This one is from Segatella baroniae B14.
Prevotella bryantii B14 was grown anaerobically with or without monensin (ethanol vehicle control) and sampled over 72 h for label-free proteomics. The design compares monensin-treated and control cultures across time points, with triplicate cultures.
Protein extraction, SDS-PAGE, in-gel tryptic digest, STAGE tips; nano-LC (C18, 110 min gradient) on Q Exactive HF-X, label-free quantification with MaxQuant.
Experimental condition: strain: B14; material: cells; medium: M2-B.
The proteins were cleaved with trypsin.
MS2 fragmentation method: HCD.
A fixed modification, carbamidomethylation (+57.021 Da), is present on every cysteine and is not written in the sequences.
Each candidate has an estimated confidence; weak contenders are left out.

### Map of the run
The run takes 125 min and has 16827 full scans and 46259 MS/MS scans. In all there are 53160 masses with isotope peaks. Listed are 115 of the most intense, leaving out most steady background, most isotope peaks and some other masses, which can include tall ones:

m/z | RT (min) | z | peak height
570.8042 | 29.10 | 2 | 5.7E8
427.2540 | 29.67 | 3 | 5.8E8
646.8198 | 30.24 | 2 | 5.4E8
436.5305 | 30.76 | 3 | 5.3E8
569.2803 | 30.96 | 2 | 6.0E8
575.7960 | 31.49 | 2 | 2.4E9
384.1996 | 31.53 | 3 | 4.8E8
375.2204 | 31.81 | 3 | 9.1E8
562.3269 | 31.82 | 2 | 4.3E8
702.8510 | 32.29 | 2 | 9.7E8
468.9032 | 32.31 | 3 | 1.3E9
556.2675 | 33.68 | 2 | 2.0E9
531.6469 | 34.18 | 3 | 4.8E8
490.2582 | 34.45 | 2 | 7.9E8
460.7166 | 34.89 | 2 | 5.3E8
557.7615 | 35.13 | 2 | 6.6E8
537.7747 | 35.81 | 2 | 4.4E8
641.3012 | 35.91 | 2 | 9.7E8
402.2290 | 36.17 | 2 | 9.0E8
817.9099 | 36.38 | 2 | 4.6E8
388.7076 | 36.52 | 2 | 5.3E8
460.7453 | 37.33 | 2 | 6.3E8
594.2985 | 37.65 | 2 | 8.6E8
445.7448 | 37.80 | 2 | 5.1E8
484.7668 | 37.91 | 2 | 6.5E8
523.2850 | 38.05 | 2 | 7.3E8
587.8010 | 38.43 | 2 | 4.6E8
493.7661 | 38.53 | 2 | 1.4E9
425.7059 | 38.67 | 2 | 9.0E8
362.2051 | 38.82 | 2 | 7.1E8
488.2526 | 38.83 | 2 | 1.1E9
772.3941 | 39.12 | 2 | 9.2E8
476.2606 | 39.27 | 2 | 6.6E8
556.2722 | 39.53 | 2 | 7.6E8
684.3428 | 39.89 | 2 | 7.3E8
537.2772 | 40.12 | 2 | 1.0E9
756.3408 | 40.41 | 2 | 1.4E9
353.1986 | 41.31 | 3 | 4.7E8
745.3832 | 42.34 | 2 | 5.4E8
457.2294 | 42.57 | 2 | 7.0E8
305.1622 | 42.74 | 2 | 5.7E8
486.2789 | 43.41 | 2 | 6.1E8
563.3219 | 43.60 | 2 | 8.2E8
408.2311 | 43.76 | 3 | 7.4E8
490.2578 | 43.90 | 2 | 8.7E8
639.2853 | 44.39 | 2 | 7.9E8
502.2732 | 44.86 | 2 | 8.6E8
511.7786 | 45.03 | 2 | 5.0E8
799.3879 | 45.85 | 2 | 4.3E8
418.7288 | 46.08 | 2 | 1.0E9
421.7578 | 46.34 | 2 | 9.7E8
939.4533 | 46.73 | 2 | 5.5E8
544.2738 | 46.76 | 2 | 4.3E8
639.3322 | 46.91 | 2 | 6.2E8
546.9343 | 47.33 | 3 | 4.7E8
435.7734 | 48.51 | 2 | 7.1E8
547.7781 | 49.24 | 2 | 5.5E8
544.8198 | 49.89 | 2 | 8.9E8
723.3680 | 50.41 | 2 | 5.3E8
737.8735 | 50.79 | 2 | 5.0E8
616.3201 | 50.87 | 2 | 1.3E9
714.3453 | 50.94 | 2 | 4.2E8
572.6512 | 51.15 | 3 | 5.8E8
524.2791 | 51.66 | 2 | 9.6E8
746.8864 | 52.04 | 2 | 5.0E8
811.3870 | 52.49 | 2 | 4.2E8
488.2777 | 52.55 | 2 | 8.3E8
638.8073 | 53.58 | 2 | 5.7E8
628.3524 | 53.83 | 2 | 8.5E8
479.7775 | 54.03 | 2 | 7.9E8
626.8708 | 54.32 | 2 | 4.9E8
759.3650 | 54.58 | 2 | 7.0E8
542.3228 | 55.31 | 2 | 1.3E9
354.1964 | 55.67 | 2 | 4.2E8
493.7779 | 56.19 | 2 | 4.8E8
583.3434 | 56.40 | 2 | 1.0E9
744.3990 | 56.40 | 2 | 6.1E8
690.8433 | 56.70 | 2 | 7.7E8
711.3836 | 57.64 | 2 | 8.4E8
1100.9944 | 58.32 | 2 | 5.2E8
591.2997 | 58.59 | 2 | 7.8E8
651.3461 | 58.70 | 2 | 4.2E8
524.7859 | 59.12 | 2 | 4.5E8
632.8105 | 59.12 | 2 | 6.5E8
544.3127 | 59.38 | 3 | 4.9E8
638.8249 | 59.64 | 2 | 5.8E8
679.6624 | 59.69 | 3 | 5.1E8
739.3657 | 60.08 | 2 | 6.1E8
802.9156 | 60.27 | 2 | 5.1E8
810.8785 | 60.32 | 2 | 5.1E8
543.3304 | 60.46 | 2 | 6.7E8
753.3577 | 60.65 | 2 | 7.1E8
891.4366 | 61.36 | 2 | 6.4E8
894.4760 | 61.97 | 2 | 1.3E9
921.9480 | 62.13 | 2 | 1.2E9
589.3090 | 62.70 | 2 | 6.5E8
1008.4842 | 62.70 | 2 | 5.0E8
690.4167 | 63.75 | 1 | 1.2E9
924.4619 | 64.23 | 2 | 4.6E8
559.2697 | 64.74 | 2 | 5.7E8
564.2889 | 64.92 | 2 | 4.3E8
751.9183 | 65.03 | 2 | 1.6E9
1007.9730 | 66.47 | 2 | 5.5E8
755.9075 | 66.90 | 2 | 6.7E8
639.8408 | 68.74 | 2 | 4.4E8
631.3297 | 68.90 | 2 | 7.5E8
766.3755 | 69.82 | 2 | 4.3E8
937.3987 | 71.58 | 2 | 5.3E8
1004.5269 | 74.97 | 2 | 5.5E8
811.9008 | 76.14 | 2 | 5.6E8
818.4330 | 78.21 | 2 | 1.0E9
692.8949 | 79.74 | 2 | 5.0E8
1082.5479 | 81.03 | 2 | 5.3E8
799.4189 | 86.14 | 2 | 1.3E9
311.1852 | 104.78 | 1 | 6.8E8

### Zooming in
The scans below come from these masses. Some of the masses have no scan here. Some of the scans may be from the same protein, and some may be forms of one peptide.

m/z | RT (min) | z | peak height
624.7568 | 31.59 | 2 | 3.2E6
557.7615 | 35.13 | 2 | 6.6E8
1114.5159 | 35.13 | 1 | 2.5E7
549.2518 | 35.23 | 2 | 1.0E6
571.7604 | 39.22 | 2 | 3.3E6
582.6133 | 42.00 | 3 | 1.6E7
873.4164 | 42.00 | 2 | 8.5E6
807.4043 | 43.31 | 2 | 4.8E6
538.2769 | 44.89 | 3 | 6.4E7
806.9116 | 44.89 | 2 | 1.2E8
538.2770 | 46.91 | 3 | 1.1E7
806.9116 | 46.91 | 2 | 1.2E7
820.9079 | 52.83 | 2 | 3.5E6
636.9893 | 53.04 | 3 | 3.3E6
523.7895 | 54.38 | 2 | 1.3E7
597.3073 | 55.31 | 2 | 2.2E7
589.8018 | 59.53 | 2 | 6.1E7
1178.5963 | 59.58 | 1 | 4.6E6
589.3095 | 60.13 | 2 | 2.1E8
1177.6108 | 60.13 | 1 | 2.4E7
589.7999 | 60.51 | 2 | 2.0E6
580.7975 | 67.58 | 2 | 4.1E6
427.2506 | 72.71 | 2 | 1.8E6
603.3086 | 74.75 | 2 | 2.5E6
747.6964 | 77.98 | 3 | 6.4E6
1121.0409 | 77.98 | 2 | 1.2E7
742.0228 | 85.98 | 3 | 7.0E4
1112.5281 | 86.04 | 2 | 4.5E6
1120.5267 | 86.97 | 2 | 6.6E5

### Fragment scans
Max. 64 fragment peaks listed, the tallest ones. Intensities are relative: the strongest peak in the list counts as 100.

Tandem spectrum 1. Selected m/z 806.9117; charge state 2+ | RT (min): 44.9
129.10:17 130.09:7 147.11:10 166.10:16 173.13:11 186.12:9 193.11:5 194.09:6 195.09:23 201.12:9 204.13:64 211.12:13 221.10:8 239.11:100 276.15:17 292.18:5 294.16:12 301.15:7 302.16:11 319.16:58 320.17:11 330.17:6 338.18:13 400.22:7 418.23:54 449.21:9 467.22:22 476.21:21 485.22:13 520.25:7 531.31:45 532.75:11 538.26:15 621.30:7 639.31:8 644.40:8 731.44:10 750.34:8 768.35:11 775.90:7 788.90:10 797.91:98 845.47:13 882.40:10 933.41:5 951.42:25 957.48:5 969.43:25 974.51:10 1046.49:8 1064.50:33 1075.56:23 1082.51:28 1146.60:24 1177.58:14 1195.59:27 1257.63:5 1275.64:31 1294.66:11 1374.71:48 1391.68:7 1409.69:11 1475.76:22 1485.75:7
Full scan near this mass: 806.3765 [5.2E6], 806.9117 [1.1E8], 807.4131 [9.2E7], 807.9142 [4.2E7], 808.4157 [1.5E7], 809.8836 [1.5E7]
Top candidate: HTVEATENSIIVDGK (confidence 99%)
Protein: Glyceraldehyde-3-phosphate dehydrogenase (gap, D8DZJ1, Segatella baroniae)
Fragment assignments:
- y1-H2O+, 129.10
- y1-NH3+, 130.09
- y1+, 147.11
- TV-CO internal, 173.13
- y2-H2O+, 186.12
- TV internal, 201.12
- y2+, 204.13
- a2+, 211.12
- b2-H2O+, 221.10
- b2+, 239.11
- y3-H2O+, 301.15
- y3+, 319.16
- b3-H2O+, 320.17
- TVE internal, 330.17
- b3+, 338.18
- y4-H2O+, 400.22
- y4+, 418.23
- b4-H2O+, 449.21
- b4+, 467.22
- b9-H2O++, 476.21
- b9++, 485.22
- b5-H2O+, 520.25
- y5+, 531.31
- b10-H2O++, 532.75
- b5+, 538.26
- b6-H2O+, 621.30
- b6+, 639.31
- y6+, 644.40
- y7+, 731.44
- b7-H2O+, 750.34
- b7+, 768.35
- parent-H2O++, 797.91
- y8+, 845.47
- b8+, 882.40
- b9-H2O+, 951.42
- y9-NH3+, 957.48
- b9+, 969.43
- y9+, 974.51
- b10-H2O+, 1064.50
- y10+, 1075.56
- b10+, 1082.51
- y11+, 1146.60
- b11-H2O+, 1177.58
- b11+, 1195.59
- y12-H2O+, 1257.63
- y12+, 1275.64
- b12+, 1294.66
- y13+, 1374.71
- b13-H2O+, 1391.68
- b13+, 1409.69
- y14+, 1475.76

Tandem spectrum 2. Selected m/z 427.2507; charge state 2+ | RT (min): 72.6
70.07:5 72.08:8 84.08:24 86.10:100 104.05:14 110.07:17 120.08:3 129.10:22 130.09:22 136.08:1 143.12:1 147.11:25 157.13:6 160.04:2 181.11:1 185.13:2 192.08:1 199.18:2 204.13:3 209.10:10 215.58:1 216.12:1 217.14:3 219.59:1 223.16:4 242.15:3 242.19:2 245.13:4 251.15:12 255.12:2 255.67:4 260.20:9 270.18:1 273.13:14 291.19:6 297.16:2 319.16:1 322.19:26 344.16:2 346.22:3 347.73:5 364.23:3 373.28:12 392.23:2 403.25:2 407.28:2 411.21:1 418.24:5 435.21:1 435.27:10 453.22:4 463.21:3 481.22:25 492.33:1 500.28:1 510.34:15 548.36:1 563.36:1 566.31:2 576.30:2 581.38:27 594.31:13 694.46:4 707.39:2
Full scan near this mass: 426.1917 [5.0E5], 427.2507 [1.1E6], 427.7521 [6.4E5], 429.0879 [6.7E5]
Top candidate: [Formyl]-MLAHLLK (confidence 90%)
Protein: Glyceraldehyde-3-phosphate dehydrogenase (gap, D8DZJ1, Segatella baroniae)
Fragment assignments:
- immonium K-NH3, 84.08
- immonium L/I, 86.10
- immonium M, 104.05
- immonium H, 110.07
- y1-H2O+, 129.10
- y1-NH3+, 130.09
- y1+, 147.11
- LA-CO internal, 157.13
- b1+, 160.04
- AH-CO internal, 181.11
- LA internal, 185.13
- AH internal, 209.10
- HL-CO internal, 223.16
- y2-H2O+, 242.19
- a2+, 245.13
- HL internal, 251.15
- b2-H2O+, 255.12
- y4++, 255.67
- y2+, 260.20
- b2+, 273.13
- y5++, 291.19
- LAH internal, 322.19
- b3+, 344.16
- y6++, 347.73
- HLL internal, 364.23
- y3+, 373.28
- parent-H2O++, 418.24
- LAHL internal, 435.27
- a4+, 453.22
- b4-H2O+, 463.21
- b4+, 481.22
- y4-H2O+, 492.33
- y4+, 510.34
- a5+, 566.31
- b5-H2O+, 576.30
- y5+, 581.38
- b5+, 594.31
- y6+, 694.46
- b6+, 707.39

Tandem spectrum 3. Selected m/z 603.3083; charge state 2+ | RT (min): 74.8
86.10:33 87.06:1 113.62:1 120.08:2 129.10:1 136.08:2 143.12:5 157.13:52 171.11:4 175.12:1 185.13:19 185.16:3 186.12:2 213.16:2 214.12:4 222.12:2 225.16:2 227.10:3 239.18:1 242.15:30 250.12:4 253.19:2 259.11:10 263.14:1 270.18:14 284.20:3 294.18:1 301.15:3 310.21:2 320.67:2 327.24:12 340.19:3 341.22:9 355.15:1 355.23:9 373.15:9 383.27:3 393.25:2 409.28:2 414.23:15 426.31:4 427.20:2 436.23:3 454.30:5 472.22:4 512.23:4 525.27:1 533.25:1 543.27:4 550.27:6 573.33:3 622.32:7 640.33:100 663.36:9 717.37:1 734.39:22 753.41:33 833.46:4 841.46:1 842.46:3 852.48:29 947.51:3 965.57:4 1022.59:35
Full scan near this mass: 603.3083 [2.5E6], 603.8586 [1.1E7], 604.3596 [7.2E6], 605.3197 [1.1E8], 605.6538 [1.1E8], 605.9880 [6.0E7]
Top candidate: [Formyl]-MVNVAINGFGR (confidence 85%)
Protein: Glyceraldehyde-3-phosphate dehydrogenase (gap, D8DZJ1, Segatella baroniae)
Fragment assignments:
- immonium L/I, 86.10
- immonium N, 87.06
- immonium F, 120.08
- y1+, 175.12
- b2+, 259.11
- b3+, 373.15
- y4+, 436.23
- b4+, 472.22
- y5-NH3+, 533.25
- y5+, 550.27
- y6+, 663.36
- y7-NH3+, 717.37
- y7+, 734.39
- y8+, 833.46
- y9+, 947.51

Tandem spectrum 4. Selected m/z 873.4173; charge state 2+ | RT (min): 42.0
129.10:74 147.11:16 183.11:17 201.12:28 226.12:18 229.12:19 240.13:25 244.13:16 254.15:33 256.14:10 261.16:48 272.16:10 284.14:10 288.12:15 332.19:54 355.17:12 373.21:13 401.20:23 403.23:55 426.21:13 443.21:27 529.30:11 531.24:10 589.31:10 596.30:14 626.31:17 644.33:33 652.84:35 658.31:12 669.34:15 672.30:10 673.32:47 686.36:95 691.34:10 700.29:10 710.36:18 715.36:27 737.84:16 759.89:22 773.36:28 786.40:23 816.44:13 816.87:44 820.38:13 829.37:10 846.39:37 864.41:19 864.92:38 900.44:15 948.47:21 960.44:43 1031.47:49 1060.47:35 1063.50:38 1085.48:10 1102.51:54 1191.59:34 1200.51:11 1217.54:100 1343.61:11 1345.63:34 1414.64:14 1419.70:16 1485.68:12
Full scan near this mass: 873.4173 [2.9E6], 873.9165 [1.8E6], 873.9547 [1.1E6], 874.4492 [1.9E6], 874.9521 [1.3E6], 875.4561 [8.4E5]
Top candidate: ISAEKDAANCPWAANK (confidence 99%)
Protein: Glyceraldehyde-3-phosphate dehydrogenase (gap, D8DZJ1, Segatella baroniae)
Fragment assignments:
- y1-H2O+, 129.10
- y1+, 147.11
- b2-H2O+, 183.11
- b2+, 201.12
- y2-NH3+, 244.13
- b3-H2O+, 254.15
- PW-CO internal, 256.14
- y2+, 261.16
- b3+, 272.16
- PW internal, 284.14
- SAE internal, 288.12
- y3+, 332.19
- PWA internal, 355.17
- a4+, 373.21
- b4+, 401.20
- y4+, 403.23
- b5+, 529.30
- y5+, 589.31
- b6-H2O+, 626.31
- b6+, 644.33
- y6-NH3+, 669.34
- b12++, 672.30
- y12++, 673.32
- y6+, 686.36
- b7+, 715.36
- y13++, 737.84
- y14++, 773.36
- b8+, 786.40
- y15++, 816.87
- y7-NH3+, 829.37
- y7+, 846.39
- parent-H2O++, 864.41
- parent-H2O++ isotope, 864.92
- b9+, 900.44
- y8+, 960.44
- y9+, 1031.47
- b10+, 1060.47
- y10-NH3+, 1085.48
- y10+, 1102.51
- y11-NH3+, 1200.51
- y11+, 1217.54
- b12+, 1343.61
- y12+, 1345.63
- b13+, 1414.64
- b14+, 1485.68
Probably co-isolated: DIVDIKDKEEATTNR, charge 2, m/z 873.95; its peaks: b2+ 229.12, b4+ 443.21, y6+ 691.34, y7+ 820.38, y8+ 948.47, y9+ 1063.50, y10+ 1191.59

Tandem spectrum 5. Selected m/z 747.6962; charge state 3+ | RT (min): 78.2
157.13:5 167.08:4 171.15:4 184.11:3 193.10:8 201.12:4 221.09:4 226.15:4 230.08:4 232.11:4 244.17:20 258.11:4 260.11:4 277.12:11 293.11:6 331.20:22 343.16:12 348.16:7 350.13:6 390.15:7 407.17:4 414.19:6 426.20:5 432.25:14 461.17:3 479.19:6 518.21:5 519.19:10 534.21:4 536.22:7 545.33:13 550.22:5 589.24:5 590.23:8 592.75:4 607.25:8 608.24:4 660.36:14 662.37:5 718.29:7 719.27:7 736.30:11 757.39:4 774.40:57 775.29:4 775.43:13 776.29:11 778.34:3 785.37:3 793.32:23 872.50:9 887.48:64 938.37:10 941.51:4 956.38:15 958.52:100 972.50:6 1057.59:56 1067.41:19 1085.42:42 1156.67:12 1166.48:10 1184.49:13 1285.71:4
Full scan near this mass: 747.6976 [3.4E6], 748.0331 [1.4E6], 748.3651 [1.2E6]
Top candidate: QMFEAEGYEVVAINDLTSPK (confidence 99%)
Protein: Glyceraldehyde-3-phosphate dehydrogenase (gap, D8DZJ1, Segatella baroniae)
Fragment assignments:
- GY-CO internal, 193.10
- GY internal, 221.09
- y2-H2O+, 226.15
- ND internal, 230.08
- a2+, 232.11
- y2+, 244.17
- AEG internal, 258.11
- b2+, 260.11
- FE internal, 277.12
- YE internal, 293.11
- y3+, 331.20
- IND internal, 343.16
- FEA internal, 348.16
- EGY internal, 350.13
- b3-NH3+, 390.15
- b3+, 407.17
- y4+, 432.25
- b4-H2O+, 518.21
- b4-NH3+, 519.19
- b4+, 536.22
- y5+, 545.33
- b5-H2O+, 589.24
- b5-NH3+, 590.23
- b5+, 607.25
- y6+, 660.36
- b6-H2O+, 718.29
- b6-NH3+, 719.27
- b6+, 736.30
- y7+, 774.40
- b7-NH3+, 776.29
- b7+, 793.32
- y8+, 887.48
- b8-H2O+, 938.37
- b8+, 956.38
- y9+, 958.52
- y10+, 1057.59
- b9-H2O+, 1067.41
- b9+, 1085.42
- y11+, 1156.67
- b10-H2O+, 1166.48
- b10+, 1184.49
- y12+, 1285.71

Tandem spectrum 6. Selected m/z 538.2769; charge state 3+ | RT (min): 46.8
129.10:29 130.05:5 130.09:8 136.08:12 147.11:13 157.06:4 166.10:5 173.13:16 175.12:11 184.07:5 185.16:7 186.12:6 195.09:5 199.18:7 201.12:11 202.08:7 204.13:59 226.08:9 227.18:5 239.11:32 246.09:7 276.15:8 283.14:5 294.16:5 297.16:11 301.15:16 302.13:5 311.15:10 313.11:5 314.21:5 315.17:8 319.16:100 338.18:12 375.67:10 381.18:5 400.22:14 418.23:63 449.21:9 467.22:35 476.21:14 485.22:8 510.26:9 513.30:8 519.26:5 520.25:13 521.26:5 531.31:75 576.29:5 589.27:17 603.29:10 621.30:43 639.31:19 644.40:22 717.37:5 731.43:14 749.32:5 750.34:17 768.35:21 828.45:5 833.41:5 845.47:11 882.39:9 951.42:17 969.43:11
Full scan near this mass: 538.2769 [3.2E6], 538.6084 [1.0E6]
The same neutral mass as scan 1, at another charge, but 2 min later. The peaks in common include that scan's y1+, y2+, y3+, y4+, y5+, y6+, y7+ and y8+.
Top candidate: HTVEATENSIIVDGK (confidence 99%)
Protein: Glyceraldehyde-3-phosphate dehydrogenase (gap, D8DZJ1, Segatella baroniae)
Fragment assignments:
- y1-H2O+, 129.10
- y1-NH3+, 130.09
- y1+, 147.11
- TV-CO internal, 173.13
- NS-H2O internal, 184.07
- y2-H2O+, 186.12
- II-CO internal, 199.18
- TV internal, 201.12
- NS internal, 202.08
- y2+, 204.13
- II internal, 227.18
- b2+, 239.11
- NSI-H2O internal, 297.16
- y3-H2O+, 301.15
- y3-NH3+, 302.13
- b6-H2O++, 311.15
- SII internal, 314.21
- NSI internal, 315.17
- y3+, 319.16
- b3+, 338.18
- b7-H2O++, 375.67
- y4-H2O+, 400.22
- y4+, 418.23
- b4-H2O+, 449.21
- b4+, 467.22
- b9-H2O++, 476.21
- b9++, 485.22
- y5-H2O+, 513.30
- b5-H2O+, 520.25
- y5+, 531.31
- b6-H2O+, 621.30
- b6+, 639.31
- y6+, 644.40
- y7+, 731.43
- b7-H2O+, 750.34
- b7+, 768.35
- y8-NH3+, 828.45
- y8+, 845.47
- b8+, 882.39
- b9-H2O+, 951.42
- b9+, 969.43

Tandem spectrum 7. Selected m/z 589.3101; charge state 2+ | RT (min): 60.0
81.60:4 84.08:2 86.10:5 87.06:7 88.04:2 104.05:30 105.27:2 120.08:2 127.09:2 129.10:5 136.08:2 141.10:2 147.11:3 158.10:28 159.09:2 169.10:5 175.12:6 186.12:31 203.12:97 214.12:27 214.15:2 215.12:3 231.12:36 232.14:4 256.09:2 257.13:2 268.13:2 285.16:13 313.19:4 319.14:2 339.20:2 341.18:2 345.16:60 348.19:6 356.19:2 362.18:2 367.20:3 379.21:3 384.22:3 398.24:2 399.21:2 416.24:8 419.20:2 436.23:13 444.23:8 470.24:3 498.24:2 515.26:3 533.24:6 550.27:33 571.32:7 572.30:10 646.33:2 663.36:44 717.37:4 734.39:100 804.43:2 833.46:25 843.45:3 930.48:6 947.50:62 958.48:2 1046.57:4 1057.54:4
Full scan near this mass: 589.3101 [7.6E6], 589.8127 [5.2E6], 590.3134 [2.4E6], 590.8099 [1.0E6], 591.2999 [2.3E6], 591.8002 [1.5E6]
Compared with scan 3, this peptide measures about 28.00 Da lighter. Shared peaks include scan 3's y1+, y4+, y5+, y6+, y7+, y8+ and y9+. Moved by the same mass: scan 3's b2+ to 231.12, b3+ to 345.16, b4+ to 444.23.
Top candidate: MVNVAINGFGR (confidence 99%)
Protein: Glyceraldehyde-3-phosphate dehydrogenase (gap, D8DZJ1, Segatella baroniae)
Fragment assignments:
- immonium L/I, 86.10
- immonium N, 87.06
- immonium M, 104.05
- immonium F, 120.08
- y1+, 175.12
- VN-CO internal, 186.12
- a2+, 203.12
- VN internal, 214.12
- b2+, 231.12
- y2+, 232.14
- NVA internal, 285.16
- VNV internal, 313.19
- NGF internal, 319.14
- b3+, 345.16
- AING internal, 356.19
- y3-NH3+, 362.18
- y3+, 379.21
- VNVA internal, 384.22
- NVAI internal, 398.24
- y4-NH3+, 419.20
- y4+, 436.23
- b4+, 444.23
- b5-NH3+, 498.24
- b5+, 515.26
- y5-NH3+, 533.24
- y5+, 550.27
- y6-NH3+, 646.33
- y6+, 663.36
- y7-NH3+, 717.37
- y7+, 734.39
- y8+, 833.46
- y9-NH3+, 930.48
- y9+, 947.50
- y10+, 1046.57

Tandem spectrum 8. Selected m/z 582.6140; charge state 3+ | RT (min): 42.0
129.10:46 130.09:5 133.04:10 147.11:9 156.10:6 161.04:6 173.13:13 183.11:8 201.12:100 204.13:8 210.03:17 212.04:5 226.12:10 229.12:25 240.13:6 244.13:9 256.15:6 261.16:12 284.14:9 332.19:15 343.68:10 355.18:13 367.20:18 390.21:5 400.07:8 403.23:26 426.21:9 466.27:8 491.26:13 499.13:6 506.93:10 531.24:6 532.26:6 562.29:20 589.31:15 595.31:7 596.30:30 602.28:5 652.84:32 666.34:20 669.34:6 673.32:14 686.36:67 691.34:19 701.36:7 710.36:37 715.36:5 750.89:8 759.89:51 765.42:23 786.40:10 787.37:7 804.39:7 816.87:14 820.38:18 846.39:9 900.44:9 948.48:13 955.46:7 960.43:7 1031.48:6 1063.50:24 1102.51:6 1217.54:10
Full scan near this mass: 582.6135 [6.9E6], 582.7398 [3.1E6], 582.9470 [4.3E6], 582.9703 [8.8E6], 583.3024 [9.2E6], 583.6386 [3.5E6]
The same neutral mass as scan 4, in a different charge state and at about the same time. Shared peaks include scan 4's y6+, y7+, y8+, y9+, y10+, y11+, y12++ and y15++.
Top candidate: ISAEKDAANCPWAANK (confidence 99%)
Protein: Glyceraldehyde-3-phosphate dehydrogenase (gap, D8DZJ1, Segatella baroniae)
Fragment assignments:
- y1-H2O+, 129.10
- y1-NH3+, 130.09
- immonium C(cam), 133.04
- y1+, 147.11
- a2+, 173.13
- b2-H2O+, 183.11
- b2+, 201.12
- y2-NH3+, 244.13
- b5-H2O++, 256.15
- y2+, 261.16
- PW internal, 284.14
- y3+, 332.19
- y6++, 343.68
- PWA internal, 355.18
- y4+, 403.23
- y5+, 589.31
- y6-NH3+, 669.34
- y12++, 673.32
- y6+, 686.36
- b7+, 715.36
- b8+, 786.40
- y15++, 816.87
- y7+, 846.39
- b9+, 900.44
- y8+, 960.43
- y9+, 1031.48
- y10+, 1102.51
- y11+, 1217.54
Probably co-isolated: DIVDIKDKEEATTNR, charge 3, m/z 582.97; its peaks: b2+ 229.12, y3+ 390.21, y4+ 491.26, y5+ 562.29, y6+ 691.34, y7+ 820.38, y8+ 948.48, y9+ 1063.50

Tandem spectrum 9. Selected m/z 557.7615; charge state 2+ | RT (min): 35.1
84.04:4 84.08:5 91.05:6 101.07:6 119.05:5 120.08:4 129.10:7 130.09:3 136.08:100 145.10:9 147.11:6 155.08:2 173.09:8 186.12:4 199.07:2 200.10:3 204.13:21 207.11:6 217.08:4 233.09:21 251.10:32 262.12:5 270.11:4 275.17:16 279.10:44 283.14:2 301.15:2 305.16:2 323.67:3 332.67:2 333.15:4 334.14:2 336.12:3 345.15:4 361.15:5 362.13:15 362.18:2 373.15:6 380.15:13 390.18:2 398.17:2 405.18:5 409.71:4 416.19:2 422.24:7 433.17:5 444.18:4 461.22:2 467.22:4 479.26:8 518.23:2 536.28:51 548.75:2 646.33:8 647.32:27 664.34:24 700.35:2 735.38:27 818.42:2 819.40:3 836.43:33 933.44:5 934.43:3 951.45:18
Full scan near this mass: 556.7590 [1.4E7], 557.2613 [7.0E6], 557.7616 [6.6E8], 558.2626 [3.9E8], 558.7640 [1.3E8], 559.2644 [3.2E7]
Top candidate: YDTAQGGFAGK (confidence 99%)
Protein: Glyceraldehyde-3-phosphate dehydrogenase (gap, D8DZJ1, Segatella baroniae)
Fragment assignments:
- immonium Q-NH3, 84.04
- immonium K-NH3, 84.08
- immonium Q, 101.07
- immonium F, 120.08
- y1-H2O+, 129.10
- y1-NH3+, 130.09
- immonium Y, 136.08
- TA-CO internal, 145.10
- y1+, 147.11
- TA-H2O internal, 155.08
- TA internal, 173.09
- y2-H2O+, 186.12
- DT-H2O internal, 199.07
- AQ internal, 200.10
- y2+, 204.13
- DT internal, 217.08
- a2+, 251.10
- GGF internal, 262.12
- y3+, 275.17
- b2+, 279.10
- TAQ-H2O internal, 283.14
- TAQ internal, 301.15
- y7++, 332.67
- GGFA internal, 333.15
- b3-H2O+, 362.13
- b3+, 380.15
- QGGF internal, 390.18
- y9-H2O++, 409.71
- y4+, 422.24
- b4-H2O+, 433.17
- y10-H2O++, 467.22
- y5+, 479.26
- y6+, 536.28
- parent-H2O++, 548.75
- y7-NH3+, 647.32
- y7+, 664.34
- y8+, 735.38
- y9-H2O+, 818.42
- y9-NH3+, 819.40
- y9+, 836.43
- y10-H2O+, 933.44
- y10-NH3+, 934.43
- y10+, 951.45

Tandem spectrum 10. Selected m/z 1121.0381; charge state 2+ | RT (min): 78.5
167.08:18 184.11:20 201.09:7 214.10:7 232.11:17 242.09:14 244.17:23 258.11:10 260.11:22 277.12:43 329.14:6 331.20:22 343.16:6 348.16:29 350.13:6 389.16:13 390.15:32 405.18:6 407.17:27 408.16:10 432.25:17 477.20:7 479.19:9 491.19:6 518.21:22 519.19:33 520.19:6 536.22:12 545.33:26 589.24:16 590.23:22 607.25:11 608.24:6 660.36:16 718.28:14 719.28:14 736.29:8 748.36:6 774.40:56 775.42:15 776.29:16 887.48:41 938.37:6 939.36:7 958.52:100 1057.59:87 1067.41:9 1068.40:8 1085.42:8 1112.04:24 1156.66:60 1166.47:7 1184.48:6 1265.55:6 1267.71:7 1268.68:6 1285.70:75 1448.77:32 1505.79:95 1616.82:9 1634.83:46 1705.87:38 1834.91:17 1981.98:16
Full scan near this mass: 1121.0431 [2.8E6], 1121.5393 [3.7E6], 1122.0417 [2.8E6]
Same neutral mass as scan 5, at another charge and at about the same time. Shared peaks include that scan's y5+, y6+, y7+, y8+, y9+, y10+, y11+ and y12+.
Top candidate: QMFEAEGYEVVAINDLTSPK (confidence 99%)
Protein: Glyceraldehyde-3-phosphate dehydrogenase (gap, D8DZJ1, Segatella baroniae)
Fragment assignments:
- EA internal, 201.09
- a2+, 232.11
- b2-H2O+, 242.09
- y2+, 244.17
- AEG internal, 258.11
- b2+, 260.11
- FE internal, 277.12
- y3+, 331.20
- IND internal, 343.16
- FEA internal, 348.16
- EGY internal, 350.13
- b3-H2O+, 389.16
- b3-NH3+, 390.15
- b3+, 407.17
- MFE internal, 408.16
- y4+, 432.25
- FEAE internal, 477.20
- b4-H2O+, 518.21
- b4-NH3+, 519.19
- b4+, 536.22
- y5+, 545.33
- b5-H2O+, 589.24
- b5-NH3+, 590.23
- b5+, 607.25
- y6+, 660.36
- b6-H2O+, 718.28
- b6-NH3+, 719.28
- b6+, 736.29
- y7+, 774.40
- b7-NH3+, 776.29
- y8+, 887.48
- b8-H2O+, 938.37
- b8-NH3+, 939.36
- y9+, 958.52
- y10+, 1057.59
- b9-H2O+, 1067.41
- b9-NH3+, 1068.40
- b9+, 1085.42
- parent-H2O++, 1112.04
- y11+, 1156.66
- b10-H2O+, 1166.47
- b11-H2O+, 1265.55
- y12-NH3+, 1268.68
- y12+, 1285.70
- y13+, 1448.77
- y14+, 1505.79
- y15-H2O+, 1616.82
- y15+, 1634.83
- y16+, 1705.87
- y17+, 1834.91
- y18+, 1981.98

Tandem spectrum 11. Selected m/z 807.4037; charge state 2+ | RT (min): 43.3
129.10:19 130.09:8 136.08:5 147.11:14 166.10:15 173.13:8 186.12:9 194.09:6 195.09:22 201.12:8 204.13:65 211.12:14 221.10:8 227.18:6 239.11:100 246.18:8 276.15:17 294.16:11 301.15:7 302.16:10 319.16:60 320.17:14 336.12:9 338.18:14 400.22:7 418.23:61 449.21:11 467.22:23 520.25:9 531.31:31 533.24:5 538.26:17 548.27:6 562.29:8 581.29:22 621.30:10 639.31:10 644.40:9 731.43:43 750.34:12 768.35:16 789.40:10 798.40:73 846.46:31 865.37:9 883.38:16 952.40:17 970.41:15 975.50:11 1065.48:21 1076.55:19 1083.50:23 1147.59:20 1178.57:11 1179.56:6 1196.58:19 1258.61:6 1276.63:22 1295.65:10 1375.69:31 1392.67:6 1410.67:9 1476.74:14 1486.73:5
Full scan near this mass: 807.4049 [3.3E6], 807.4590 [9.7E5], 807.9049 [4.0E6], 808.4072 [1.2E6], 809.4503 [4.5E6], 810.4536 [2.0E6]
Relative to scan 6, the neutral mass is about 0.98 Da heavier. Shared peaks include that scan's b7+, y1+, y2+, y3+, y4+, y5+, y6+ and y7+. Shifted by that mass: that scan's b8+ to 883.38, b9+ to 970.41, y8+ to 846.46.
Top candidate: HTVEATEN[Deamidated]SIIVDGK (confidence 99%)
Protein: Glyceraldehyde-3-phosphate dehydrogenase (gap, D8DZJ1, Segatella baroniae)
Fragment assignments:
- y1-H2O+, 129.10
- y1-NH3+, 130.09
- y1+, 147.11
- TV-CO internal, 173.13
- y2-H2O+, 186.12
- TV internal, 201.12
- y2+, 204.13
- a2+, 211.12
- b2-H2O+, 221.10
- II internal, 227.18
- b2+, 239.11
- y3-H2O+, 301.15
- y3+, 319.16
- b3-H2O+, 320.17
- b3+, 338.18
- y4-H2O+, 400.22
- y4+, 418.23
- b4-H2O+, 449.21
- b4+, 467.22
- b5-H2O+, 520.25
- y5+, 531.31
- b10-H2O++, 533.24
- b5+, 538.26
- b6-H2O+, 621.30
- b6+, 639.31
- y6+, 644.40
- y7+, 731.43
- b7-H2O+, 750.34
- b7+, 768.35
- parent-H2O++, 798.40
- y8+, 846.46
- b8-H2O+, 865.37
- b8+, 883.38
- b9-H2O+, 952.40
- b9+, 970.41
- y9+, 975.50
- b10-H2O+, 1065.48
- y10+, 1076.55
- b10+, 1083.50
- y11+, 1147.59
- b11-H2O+, 1178.57
- b11-NH3+, 1179.56
- b11+, 1196.58
- y12-H2O+, 1258.61
- y12+, 1276.63
- b12+, 1295.65
- y13+, 1375.69
- b13-H2O+, 1392.67
- b13+, 1410.67
- y14+, 1476.74

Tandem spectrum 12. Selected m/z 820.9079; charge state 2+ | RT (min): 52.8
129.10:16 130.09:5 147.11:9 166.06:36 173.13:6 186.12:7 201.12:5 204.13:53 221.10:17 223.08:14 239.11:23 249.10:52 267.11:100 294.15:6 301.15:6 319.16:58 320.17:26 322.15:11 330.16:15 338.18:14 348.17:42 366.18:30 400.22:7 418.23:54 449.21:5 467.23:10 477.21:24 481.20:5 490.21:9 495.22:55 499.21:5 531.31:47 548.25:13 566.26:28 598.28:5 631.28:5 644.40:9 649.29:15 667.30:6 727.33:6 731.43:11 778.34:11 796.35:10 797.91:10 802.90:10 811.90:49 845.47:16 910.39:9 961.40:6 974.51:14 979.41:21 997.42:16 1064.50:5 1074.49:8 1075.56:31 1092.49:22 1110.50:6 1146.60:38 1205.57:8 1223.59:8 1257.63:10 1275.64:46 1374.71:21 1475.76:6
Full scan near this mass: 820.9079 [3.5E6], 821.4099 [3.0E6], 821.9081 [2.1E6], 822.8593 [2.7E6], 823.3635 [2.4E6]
Against scan 6, this peptide measures about 27.99 Da heavier. Shared peaks include scan 6's y1+, y2+, y3+, y4+, y5+, y6+, y7+ and y8+. Shifted by that mass: scan 6's b2+ to 267.11, b3+ to 366.18, b4+ to 495.22, b6+ to 667.30, b7+ to 796.35.
Top candidate: [Formyl]-HTVEATENSIIVDGK (confidence 85%)
Protein: Glyceraldehyde-3-phosphate dehydrogenase (gap, D8DZJ1, Segatella baroniae)
Fragment assignments:
- y1-H2O+, 129.10
- y1-NH3+, 130.09
- y1+, 147.11
- b1+, 166.06
- TV-CO internal, 173.13
- y2-H2O+, 186.12
- TV internal, 201.12
- y2+, 204.13
- a2+, 239.11
- b2-H2O+, 249.10
- b2+, 267.11
- y3-H2O+, 301.15
- y3+, 319.16
- a3+, 338.18
- b3-H2O+, 348.17
- b3+, 366.18
- y4-H2O+, 400.22
- y4+, 418.23
- a4+, 467.23
- b4-H2O+, 477.21
- b9-H2O++, 490.21
- b4+, 495.22
- b9++, 499.21
- y5+, 531.31
- b5-H2O+, 548.25
- b5+, 566.26
- y6+, 644.40
- b6-H2O+, 649.29
- b6+, 667.30
- y7+, 731.43
- b7-H2O+, 778.34
- b7+, 796.35
- parent-H2O++, 811.90
- y8+, 845.47
- b8+, 910.39
- y9+, 974.51
- b9-H2O+, 979.41
- b9+, 997.42
- y10+, 1075.56
- b10-H2O+, 1092.49
- b10+, 1110.50
- y11+, 1146.60
- b11-H2O+, 1205.57
- b11+, 1223.59
- y12-H2O+, 1257.63
- y12+, 1275.64
- y13+, 1374.71
- y14+, 1475.76

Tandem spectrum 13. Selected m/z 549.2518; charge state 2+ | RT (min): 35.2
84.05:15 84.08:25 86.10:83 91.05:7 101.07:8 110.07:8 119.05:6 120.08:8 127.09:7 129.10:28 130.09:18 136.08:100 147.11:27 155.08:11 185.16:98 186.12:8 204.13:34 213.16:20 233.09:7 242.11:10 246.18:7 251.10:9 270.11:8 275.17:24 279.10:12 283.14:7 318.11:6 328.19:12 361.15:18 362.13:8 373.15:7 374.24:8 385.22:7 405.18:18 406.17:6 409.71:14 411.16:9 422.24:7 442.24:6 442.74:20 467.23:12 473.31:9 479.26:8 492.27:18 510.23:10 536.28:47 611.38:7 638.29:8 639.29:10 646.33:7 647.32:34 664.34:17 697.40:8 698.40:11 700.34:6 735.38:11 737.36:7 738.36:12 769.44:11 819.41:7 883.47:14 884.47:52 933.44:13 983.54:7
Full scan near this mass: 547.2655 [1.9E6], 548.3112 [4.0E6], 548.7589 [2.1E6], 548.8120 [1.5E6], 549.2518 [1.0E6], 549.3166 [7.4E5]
Top candidate: no confident match

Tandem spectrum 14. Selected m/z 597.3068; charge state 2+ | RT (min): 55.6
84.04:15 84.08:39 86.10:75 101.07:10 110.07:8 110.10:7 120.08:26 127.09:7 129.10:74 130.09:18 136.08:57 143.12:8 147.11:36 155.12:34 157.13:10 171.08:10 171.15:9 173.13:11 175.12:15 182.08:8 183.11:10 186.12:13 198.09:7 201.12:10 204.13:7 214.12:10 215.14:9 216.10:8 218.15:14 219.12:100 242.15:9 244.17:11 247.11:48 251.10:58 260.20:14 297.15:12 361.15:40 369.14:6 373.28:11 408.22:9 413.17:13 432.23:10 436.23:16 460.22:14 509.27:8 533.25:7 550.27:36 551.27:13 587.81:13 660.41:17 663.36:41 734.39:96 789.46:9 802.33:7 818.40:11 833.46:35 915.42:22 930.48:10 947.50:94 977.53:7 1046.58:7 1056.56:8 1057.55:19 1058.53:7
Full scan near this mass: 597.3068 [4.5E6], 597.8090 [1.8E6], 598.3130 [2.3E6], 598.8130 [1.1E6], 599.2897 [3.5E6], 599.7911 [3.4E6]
Compared with scan 7, this peptide measures about 15.99 Da heavier. Recurring here: scan 7's y1+, y4+, y5+, y6+, y7+, y8+, y9+ and y10+. Moved by the same mass: scan 7's b2+ to 247.11, b3+ to 361.15, b4+ to 460.22.
Top candidate: M[Oxidation]VNVAINGFGR (confidence 99%)
Protein: Glyceraldehyde-3-phosphate dehydrogenase (gap, D8DZJ1, Segatella baroniae)
Fragment assignments:
- immonium L/I, 86.10
- immonium F, 120.08
- y1+, 175.12
- b2-CH4SO+, 183.11
- VN-CO internal, 186.12
- VN internal, 214.12
- a2+, 219.12
- b2+, 247.11
- b3-CH4SO+, 297.15
- b3+, 361.15
- a4+, 432.23
- y4+, 436.23
- b4+, 460.22
- y5-NH3+, 533.25
- y5+, 550.27
- y6+, 663.36
- y7+, 734.39
- y8+, 833.46
- y9-NH3+, 930.48
- y9+, 947.50
- y10+, 1046.58

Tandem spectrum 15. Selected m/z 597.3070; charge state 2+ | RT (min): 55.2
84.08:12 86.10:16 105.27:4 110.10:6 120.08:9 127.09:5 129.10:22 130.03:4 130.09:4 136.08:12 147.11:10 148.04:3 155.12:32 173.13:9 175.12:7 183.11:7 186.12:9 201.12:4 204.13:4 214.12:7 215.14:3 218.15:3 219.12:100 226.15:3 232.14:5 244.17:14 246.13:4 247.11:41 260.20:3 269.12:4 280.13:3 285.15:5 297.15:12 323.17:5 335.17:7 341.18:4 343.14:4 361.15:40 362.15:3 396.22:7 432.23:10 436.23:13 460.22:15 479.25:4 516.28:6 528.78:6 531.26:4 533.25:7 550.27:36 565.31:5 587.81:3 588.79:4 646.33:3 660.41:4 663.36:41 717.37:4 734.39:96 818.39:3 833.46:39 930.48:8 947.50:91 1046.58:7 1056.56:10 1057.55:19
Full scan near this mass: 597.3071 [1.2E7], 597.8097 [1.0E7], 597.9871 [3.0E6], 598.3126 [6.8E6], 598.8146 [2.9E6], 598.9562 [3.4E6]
The same precursor as scan 14 and at about the same time. Shared peaks include that scan's y1+, y4+, y5+, y6+, y7+, y8+, y9+ and y10+.
Top candidate: M[Oxidation]VNVAINGFGR (confidence 99%)
Protein: Glyceraldehyde-3-phosphate dehydrogenase (gap, D8DZJ1, Segatella baroniae)
Fragment assignments:
- immonium L/I, 86.10
- immonium F, 120.08
- y1+, 175.12
- b2-CH4SO+, 183.11
- VN-CO internal, 186.12
- VN internal, 214.12
- a2+, 219.12
- y2+, 232.14
- b2+, 247.11
- NVA internal, 285.15
- b3-CH4SO+, 297.15
- b3-H2O+, 343.14
- b3+, 361.15
- b4-CH4SO+, 396.22
- y4+, 436.23
- b4+, 460.22
- b5+, 531.26
- y5-NH3+, 533.25
- y5+, 550.27
- parent-CH4SO++, 565.31
- parent-NH3++, 588.79
- y6-NH3+, 646.33
- y6+, 663.36
- y7-NH3+, 717.37
- y7+, 734.39
- y8+, 833.46
- y9-NH3+, 930.48
- y9+, 947.50
- y10+, 1046.58

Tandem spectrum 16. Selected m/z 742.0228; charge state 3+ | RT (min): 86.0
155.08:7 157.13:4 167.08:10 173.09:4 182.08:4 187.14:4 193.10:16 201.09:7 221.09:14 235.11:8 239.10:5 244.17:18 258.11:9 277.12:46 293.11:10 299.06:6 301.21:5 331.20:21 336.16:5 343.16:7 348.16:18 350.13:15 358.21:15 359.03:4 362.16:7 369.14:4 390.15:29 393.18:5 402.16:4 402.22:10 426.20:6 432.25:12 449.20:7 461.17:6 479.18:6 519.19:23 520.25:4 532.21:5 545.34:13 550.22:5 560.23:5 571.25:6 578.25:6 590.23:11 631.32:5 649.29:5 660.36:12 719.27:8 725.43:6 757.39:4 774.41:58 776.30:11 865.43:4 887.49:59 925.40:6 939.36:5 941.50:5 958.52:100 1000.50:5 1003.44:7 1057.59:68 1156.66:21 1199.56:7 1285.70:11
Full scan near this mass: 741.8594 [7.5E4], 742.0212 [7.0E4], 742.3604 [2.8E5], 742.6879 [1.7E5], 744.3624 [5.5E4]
Against scan 10, this peptide measures about 17.02 Da lighter. Shared peaks include that scan's y5+, y6+, y7+, y8+, y9+, y10+, y11+ and y12+. Moved by the same mass: that scan's b4+ to 519.19, b5+ to 590.23, b6+ to 719.27.
Top candidate: [Gln->pyro-Glu]-QMFEAEGYEVVAINDLTSPK (confidence 99%)
Protein: Glyceraldehyde-3-phosphate dehydrogenase (gap, D8DZJ1, Segatella baroniae)
Fragment assignments:
- EA-CO internal, 173.09
- GY-CO internal, 193.10
- EA internal, 201.09
- GY internal, 221.09
- y2+, 244.17
- AEG internal, 258.11
- FE internal, 277.12
- YE internal, 293.11
- y3+, 331.20
- IND internal, 343.16
- FEA internal, 348.16
- EGY internal, 350.13
- a3+, 362.16
- b3+, 390.15
- y4+, 432.25
- GYEV internal, 449.20
- EGYE internal, 479.18
- b4+, 519.19
- y5+, 545.34
- b5+, 590.23
- y6+, 660.36
- b6+, 719.27
- y7+, 774.41
- b7+, 776.30
- y8+, 887.49
- b8+, 939.36
- y9-NH3+, 941.50
- y9+, 958.52
- y10+, 1057.59
- y11+, 1156.66
- y12+, 1285.70

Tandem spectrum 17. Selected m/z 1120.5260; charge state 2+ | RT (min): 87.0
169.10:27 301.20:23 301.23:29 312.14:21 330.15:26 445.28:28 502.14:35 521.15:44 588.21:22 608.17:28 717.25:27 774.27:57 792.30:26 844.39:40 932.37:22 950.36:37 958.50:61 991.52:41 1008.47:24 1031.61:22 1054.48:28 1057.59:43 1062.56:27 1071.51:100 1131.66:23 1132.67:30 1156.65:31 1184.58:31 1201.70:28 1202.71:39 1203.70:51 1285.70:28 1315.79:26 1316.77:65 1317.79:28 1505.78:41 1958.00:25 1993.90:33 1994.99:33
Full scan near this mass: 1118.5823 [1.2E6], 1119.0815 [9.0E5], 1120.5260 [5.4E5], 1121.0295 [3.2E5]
Against scan 16, the neutral mass is about 15.99 Da heavier. Shared peaks include that scan's y9+, y10+, y11+ and y12+. Moved by the same mass: scan 16's b7+ to 792.30.
Top candidate: [Gln->pyro-Glu]-QM[Oxidation]FEAEGYEVVAINDLTSPK (confidence 90%)
Protein: Glyceraldehyde-3-phosphate dehydrogenase (gap, D8DZJ1, Segatella baroniae)
Fragment assignments:
- b5-H2O+, 588.21
- b6-H2O+, 717.25
- b7-H2O+, 774.27
- b7+, 792.30
- y9+, 958.50
- y10+, 1057.59
- y11+, 1156.65
- y12+, 1285.70
- y14+, 1505.78

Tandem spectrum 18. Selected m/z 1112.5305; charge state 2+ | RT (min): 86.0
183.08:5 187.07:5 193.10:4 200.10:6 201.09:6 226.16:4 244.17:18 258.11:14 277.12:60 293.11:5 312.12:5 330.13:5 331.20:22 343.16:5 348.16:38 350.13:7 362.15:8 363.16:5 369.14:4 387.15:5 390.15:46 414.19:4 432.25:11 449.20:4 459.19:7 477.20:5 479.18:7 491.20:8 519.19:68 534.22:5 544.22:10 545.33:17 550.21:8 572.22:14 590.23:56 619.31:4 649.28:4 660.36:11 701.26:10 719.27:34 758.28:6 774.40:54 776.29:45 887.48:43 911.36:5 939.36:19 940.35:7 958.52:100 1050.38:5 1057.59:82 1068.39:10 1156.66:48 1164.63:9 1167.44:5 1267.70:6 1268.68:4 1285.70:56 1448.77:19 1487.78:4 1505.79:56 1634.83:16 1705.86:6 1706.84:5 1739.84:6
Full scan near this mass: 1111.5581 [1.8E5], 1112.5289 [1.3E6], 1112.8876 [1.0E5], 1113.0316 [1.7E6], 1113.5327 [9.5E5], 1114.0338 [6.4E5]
Same neutral mass as scan 16, in a different charge state and at about the same time. Shared peaks include that scan's y5+, y6+, y7+, y8+, y9+, y10+, y11+ and y12+.
Top candidate: [Gln->pyro-Glu]-QMFEAEGYEVVAINDLTSPK (confidence 99%)
Protein: Glyceraldehyde-3-phosphate dehydrogenase (gap, D8DZJ1, Segatella baroniae)
Fragment assignments:
- EA-H2O internal, 183.08
- EG internal, 187.07
- EA internal, 201.09
- y2-H2O+, 226.16
- y2+, 244.17
- AEG internal, 258.11
- FE internal, 277.12
- YE internal, 293.11
- EAE-H2O internal, 312.12
- EAE internal, 330.13
- y3+, 331.20
- IND internal, 343.16
- FEA internal, 348.16
- EGY internal, 350.13
- a3+, 362.15
- EAEG internal, 387.15
- b3+, 390.15
- y4+, 432.25
- GYEV internal, 449.20
- FEAE internal, 477.20
- EGYE internal, 479.18
- a4+, 491.20
- b4+, 519.19
- y5+, 545.33
- b5-H2O+, 572.22
- b5+, 590.23
- y6+, 660.36
- b6-H2O+, 701.26
- b6+, 719.27
- b7-H2O+, 758.28
- y7+, 774.40
- b7+, 776.29
- y8+, 887.48
- a8+, 911.36
- b8+, 939.36
- y9+, 958.52
- b9-H2O+, 1050.38
- y10+, 1057.59
- b9+, 1068.39
- y11+, 1156.66
- y12-H2O+, 1267.70
- y12-NH3+, 1268.68
- y12+, 1285.70
- y13+, 1448.77
- y14-H2O+, 1487.78
- y14+, 1505.79
- y15+, 1634.83
- y16+, 1705.86

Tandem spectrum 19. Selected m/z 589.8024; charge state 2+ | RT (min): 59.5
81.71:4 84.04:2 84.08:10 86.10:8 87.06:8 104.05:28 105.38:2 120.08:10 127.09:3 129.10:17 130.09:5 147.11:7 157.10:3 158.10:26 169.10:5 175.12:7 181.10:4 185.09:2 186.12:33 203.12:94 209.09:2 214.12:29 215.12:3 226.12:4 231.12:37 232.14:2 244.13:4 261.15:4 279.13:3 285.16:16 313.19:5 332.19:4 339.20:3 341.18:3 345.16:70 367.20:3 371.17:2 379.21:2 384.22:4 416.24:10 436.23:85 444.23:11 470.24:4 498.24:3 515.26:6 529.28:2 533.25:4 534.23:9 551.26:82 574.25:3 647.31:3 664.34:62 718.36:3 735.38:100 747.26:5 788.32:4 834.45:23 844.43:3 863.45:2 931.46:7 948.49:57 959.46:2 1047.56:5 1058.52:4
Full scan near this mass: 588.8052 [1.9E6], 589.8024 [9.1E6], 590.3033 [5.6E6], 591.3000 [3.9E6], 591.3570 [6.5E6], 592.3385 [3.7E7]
Relative to scan 7, this peptide measures about 0.98 Da heavier. The peaks in common include that scan's b2+, b3+, b4+, b5+, y1+, y2+, y3+ and y4+. Shifted by that mass: scan 7's y5+ to 551.26, y6+ to 664.34, y7+ to 735.38, y8+ to 834.45, y9+ to 948.49.
Top candidate: MVNVAIN[Deamidated]GFGR (confidence 99%)
Protein: Glyceraldehyde-3-phosphate dehydrogenase (gap, D8DZJ1, Segatella baroniae)
Fragment assignments:
- immonium L/I, 86.10
- immonium N, 87.06
- immonium M, 104.05
- immonium F, 120.08
- y1+, 175.12
- VN-CO internal, 186.12
- a2+, 203.12
- VN internal, 214.12
- y2-NH3+, 215.12
- b2+, 231.12
- y2+, 232.14
- NVA internal, 285.16
- VNV internal, 313.19
- b3+, 345.16
- y3+, 379.21
- VNVA internal, 384.22
- y4+, 436.23
- b4+, 444.23
- b5-NH3+, 498.24
- b5+, 515.26
- y5-NH3+, 534.23
- y5+, 551.26
- y6-NH3+, 647.31
- y6+, 664.34
- y7+, 735.38
- y8+, 834.45
- y9-NH3+, 931.46
- y9+, 948.49
- y10+, 1047.56

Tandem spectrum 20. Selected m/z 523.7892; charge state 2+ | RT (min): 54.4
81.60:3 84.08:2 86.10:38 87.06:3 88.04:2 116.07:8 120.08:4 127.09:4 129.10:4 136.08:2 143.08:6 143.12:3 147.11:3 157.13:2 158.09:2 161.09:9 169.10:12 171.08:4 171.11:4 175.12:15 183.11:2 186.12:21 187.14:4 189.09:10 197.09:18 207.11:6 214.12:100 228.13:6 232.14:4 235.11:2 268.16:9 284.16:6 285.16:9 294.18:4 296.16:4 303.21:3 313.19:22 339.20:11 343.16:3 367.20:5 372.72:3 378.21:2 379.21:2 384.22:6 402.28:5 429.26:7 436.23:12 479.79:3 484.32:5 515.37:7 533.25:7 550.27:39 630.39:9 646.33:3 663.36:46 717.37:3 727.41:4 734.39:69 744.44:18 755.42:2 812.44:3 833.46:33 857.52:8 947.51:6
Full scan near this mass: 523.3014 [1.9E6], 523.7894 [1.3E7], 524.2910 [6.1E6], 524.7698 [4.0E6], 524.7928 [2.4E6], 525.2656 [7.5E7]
Compared with scan 7, the neutral mass is about 131.04 Da lighter. The peaks in common include that scan's y2+, y3+, y4+, y5+, y6+, y7+, y8+ and y9+. Shifted by that mass: that scan's b3+ to 214.12 (b2+ here), b4+ to 313.19 (b3+ here), b5+ to 384.22 (b4+ here).
Top candidate: VNVAINGFGR (confidence 99%)
Protein: Glyceraldehyde-3-phosphate dehydrogenase (gap, D8DZJ1, Segatella baroniae)
Fragment assignments:
- immonium L/I, 86.10
- immonium N, 87.06
- immonium F, 120.08
- VA-CO internal, 143.12
- y1-NH3+, 158.09
- VA internal, 171.11
- y1+, 175.12
- a2+, 186.12
- b2-NH3+, 197.09
- b2+, 214.12
- IN internal, 228.13
- y2+, 232.14
- NVA internal, 285.16
- b3-NH3+, 296.16
- b3+, 313.19
- b4-NH3+, 367.20
- y3+, 379.21
- b4+, 384.22
- y4+, 436.23
- y5-NH3+, 533.25
- y5+, 550.27
- y6-NH3+, 646.33
- y6+, 663.36
- y7-NH3+, 717.37
- y7+, 734.39
- y8+, 833.46
- y9+, 947.51

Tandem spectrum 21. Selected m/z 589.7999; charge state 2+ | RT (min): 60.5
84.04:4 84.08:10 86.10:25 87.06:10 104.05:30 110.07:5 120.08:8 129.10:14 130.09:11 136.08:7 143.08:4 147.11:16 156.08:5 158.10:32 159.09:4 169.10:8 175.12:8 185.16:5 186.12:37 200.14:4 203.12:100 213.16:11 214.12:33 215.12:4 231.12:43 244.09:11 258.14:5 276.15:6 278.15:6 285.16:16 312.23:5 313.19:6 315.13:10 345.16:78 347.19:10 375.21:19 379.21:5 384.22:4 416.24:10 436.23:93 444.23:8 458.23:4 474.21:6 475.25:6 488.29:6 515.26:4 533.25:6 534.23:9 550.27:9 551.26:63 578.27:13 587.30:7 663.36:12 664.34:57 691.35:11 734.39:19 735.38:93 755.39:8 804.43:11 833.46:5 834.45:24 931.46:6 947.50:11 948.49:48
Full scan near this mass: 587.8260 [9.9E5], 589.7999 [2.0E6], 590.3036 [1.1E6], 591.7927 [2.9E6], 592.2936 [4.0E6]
The same precursor as scan 19. The peaks in common include scan 19's y1+, y3+, y4+, y5+, y6+, y7+, y8+ and y9+.
Top candidate: MVNVAIN[Deamidated]GFGR (confidence 99%)
Protein: Glyceraldehyde-3-phosphate dehydrogenase (gap, D8DZJ1, Segatella baroniae)
Fragment assignments:
- immonium L/I, 86.10
- immonium N, 87.06
- immonium M, 104.05
- immonium F, 120.08
- y1+, 175.12
- VN-CO internal, 186.12
- a2+, 203.12
- VN internal, 214.12
- b2+, 231.12
- NVA internal, 285.16
- VNV internal, 313.19
- b3+, 345.16
- y3+, 379.21
- VNVA internal, 384.22
- y4+, 436.23
- b4+, 444.23
- b5+, 515.26
- y5-NH3+, 534.23
- y5+, 551.26
- y6+, 664.34
- y7+, 735.38
- y8+, 834.45
- y9-NH3+, 931.46
- y9+, 948.49

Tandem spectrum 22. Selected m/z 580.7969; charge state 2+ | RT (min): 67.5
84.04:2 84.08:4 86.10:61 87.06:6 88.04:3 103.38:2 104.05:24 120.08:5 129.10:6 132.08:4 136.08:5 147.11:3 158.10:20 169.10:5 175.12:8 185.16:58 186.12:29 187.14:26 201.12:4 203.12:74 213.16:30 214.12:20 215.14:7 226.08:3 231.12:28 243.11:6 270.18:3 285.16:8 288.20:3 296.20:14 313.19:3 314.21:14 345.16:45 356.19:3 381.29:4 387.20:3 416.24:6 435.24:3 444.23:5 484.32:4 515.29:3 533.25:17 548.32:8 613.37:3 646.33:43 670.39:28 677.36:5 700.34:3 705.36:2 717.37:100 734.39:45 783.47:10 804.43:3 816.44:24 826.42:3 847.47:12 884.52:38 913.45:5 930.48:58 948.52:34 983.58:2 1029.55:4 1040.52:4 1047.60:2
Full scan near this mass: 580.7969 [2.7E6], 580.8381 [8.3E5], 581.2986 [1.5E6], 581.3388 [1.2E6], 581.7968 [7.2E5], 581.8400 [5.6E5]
Compared with scan 7, the neutral mass is about 17.03 Da lighter. Recurring here: that scan's b2+, b3+, b4+ and y1+. Moved by the same mass: scan 7's y5+ to 533.25, y6+ to 646.33, y7+ to 717.37, y8+ to 816.44, y9+ to 930.48.
Top candidate: MVNVAIN[Ammonia-loss]GFGR (confidence 70%)
Protein: Glyceraldehyde-3-phosphate dehydrogenase (gap, D8DZJ1, Segatella baroniae), if the peptide is right
Fragment assignments:
- immonium L/I, 86.10
- immonium N, 87.06
- immonium M, 104.05
- immonium F, 120.08
- y1+, 175.12
- VN-CO internal, 186.12
- a2+, 203.12
- VN internal, 214.12
- b2+, 231.12
- NVA internal, 285.16
- VNV internal, 313.19
- b3+, 345.16
- b4+, 444.23
- y5+, 533.25
- y6+, 646.33
- y7-NH3+, 700.34
- y7+, 717.37
- y8+, 816.44
- y9-NH3+, 913.45
- y9+, 930.48
- y10+, 1029.55

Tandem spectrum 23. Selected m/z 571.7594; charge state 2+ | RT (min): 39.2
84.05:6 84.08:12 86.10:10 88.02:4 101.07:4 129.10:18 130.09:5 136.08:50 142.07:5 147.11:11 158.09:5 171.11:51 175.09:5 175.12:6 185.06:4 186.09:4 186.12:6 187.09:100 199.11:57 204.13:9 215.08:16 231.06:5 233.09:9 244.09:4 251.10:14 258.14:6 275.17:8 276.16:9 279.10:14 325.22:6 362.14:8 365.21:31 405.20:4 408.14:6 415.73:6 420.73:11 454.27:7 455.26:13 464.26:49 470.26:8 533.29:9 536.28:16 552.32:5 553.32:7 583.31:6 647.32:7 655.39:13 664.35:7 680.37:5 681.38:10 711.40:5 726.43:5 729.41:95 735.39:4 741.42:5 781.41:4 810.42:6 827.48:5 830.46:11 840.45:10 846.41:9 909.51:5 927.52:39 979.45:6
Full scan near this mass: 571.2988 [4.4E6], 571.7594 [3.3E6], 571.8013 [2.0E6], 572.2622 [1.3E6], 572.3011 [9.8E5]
Relative to scan 9, the neutral mass is about 28.00 Da heavier. Shared peaks include that scan's b2+, y1+, y2+, y3+, y6+, y7+ and y8+. Shifted by that mass: that scan's b3+ to 408.14, y10+ to 979.45.
Top candidate: YDT[Formyl]AQGGFAGK (confidence 90%)
Protein: Glyceraldehyde-3-phosphate dehydrogenase (gap, D8DZJ1, Segatella baroniae)
Fragment assignments:
- immonium Q-NH3, 84.05
- immonium K-NH3, 84.08
- immonium Q, 101.07
- y1-H2O+, 129.10
- y1-NH3+, 130.09
- immonium Y, 136.08
- y1+, 147.11
- y2-H2O+, 186.12
- y2+, 204.13
- a2+, 251.10
- y3-NH3+, 258.14
- y3+, 275.17
- b2+, 279.10
- b3+, 408.14
- y6+, 536.28
- y7-NH3+, 647.32
- y7+, 664.35
- y8+, 735.39
- y9-H2O+, 846.41
- y10+, 979.45

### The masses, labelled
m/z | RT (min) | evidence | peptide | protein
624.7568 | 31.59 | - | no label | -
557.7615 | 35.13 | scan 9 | YDTAQGGFAGK | gap
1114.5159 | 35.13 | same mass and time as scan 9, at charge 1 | YDTAQGGFAGK | gap
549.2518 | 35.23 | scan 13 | no label | -
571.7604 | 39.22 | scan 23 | YDT[Formyl]AQGGFAGK | gap
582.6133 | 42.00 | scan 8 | ISAEKDAANCPWAANK | gap
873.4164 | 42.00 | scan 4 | ISAEKDAANCPWAANK | gap
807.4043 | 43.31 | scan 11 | HTVEATEN[Deamidated]SIIVDGK | gap
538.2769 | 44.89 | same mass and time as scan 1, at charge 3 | HTVEATENSIIVDGK | gap
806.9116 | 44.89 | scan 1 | HTVEATENSIIVDGK | gap
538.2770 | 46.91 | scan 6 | HTVEATENSIIVDGK | gap
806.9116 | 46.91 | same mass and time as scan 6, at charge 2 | HTVEATENSIIVDGK | gap
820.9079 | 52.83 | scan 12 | [Formyl]-HTVEATENSIIVDGK | gap
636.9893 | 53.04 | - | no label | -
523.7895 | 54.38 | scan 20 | VNVAINGFGR | gap
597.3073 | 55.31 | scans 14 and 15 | M[Oxidation]VNVAINGFGR | gap
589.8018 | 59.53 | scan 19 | MVNVAIN[Deamidated]GFGR | gap
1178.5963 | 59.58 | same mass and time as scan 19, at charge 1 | MVNVAIN[Deamidated]GFGR | gap
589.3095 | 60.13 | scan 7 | MVNVAINGFGR | gap
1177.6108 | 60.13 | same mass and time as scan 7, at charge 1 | MVNVAINGFGR | gap
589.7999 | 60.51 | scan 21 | MVNVAIN[Deamidated]GFGR | gap
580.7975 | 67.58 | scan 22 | MVNVAIN[Ammonia-loss]GFGR (uncertain) | gap, if the peptide is right
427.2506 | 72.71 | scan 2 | [Formyl]-MLAHLLK | gap
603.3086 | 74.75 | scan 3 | [Formyl]-MVNVAINGFGR | gap
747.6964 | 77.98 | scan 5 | QMFEAEGYEVVAINDLTSPK | gap
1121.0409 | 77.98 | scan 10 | QMFEAEGYEVVAINDLTSPK | gap
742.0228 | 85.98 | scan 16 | [Gln->pyro-Glu]-QMFEAEGYEVVAINDLTSPK | gap
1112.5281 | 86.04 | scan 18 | [Gln->pyro-Glu]-QMFEAEGYEVVAINDLTSPK | gap
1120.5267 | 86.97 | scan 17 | [Gln->pyro-Glu]-QM[Oxidation]FEAEGYEVVAINDLTSPK | gap

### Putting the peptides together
- Scans 1, 2, 3, 4, 5, 6, 7, 8, 9, 10, 11, 12, 14, 15, 16, 17, 18, 19, 20, 21 and 23: 7 peptides of Glyceraldehyde-3-phosphate dehydrogenase (gap, D8DZJ1, Segatella baroniae). These scans cover residues 1-11, 19-56, 62-76 and 80-95 of its 342 residues. Scan 22 may belong here too.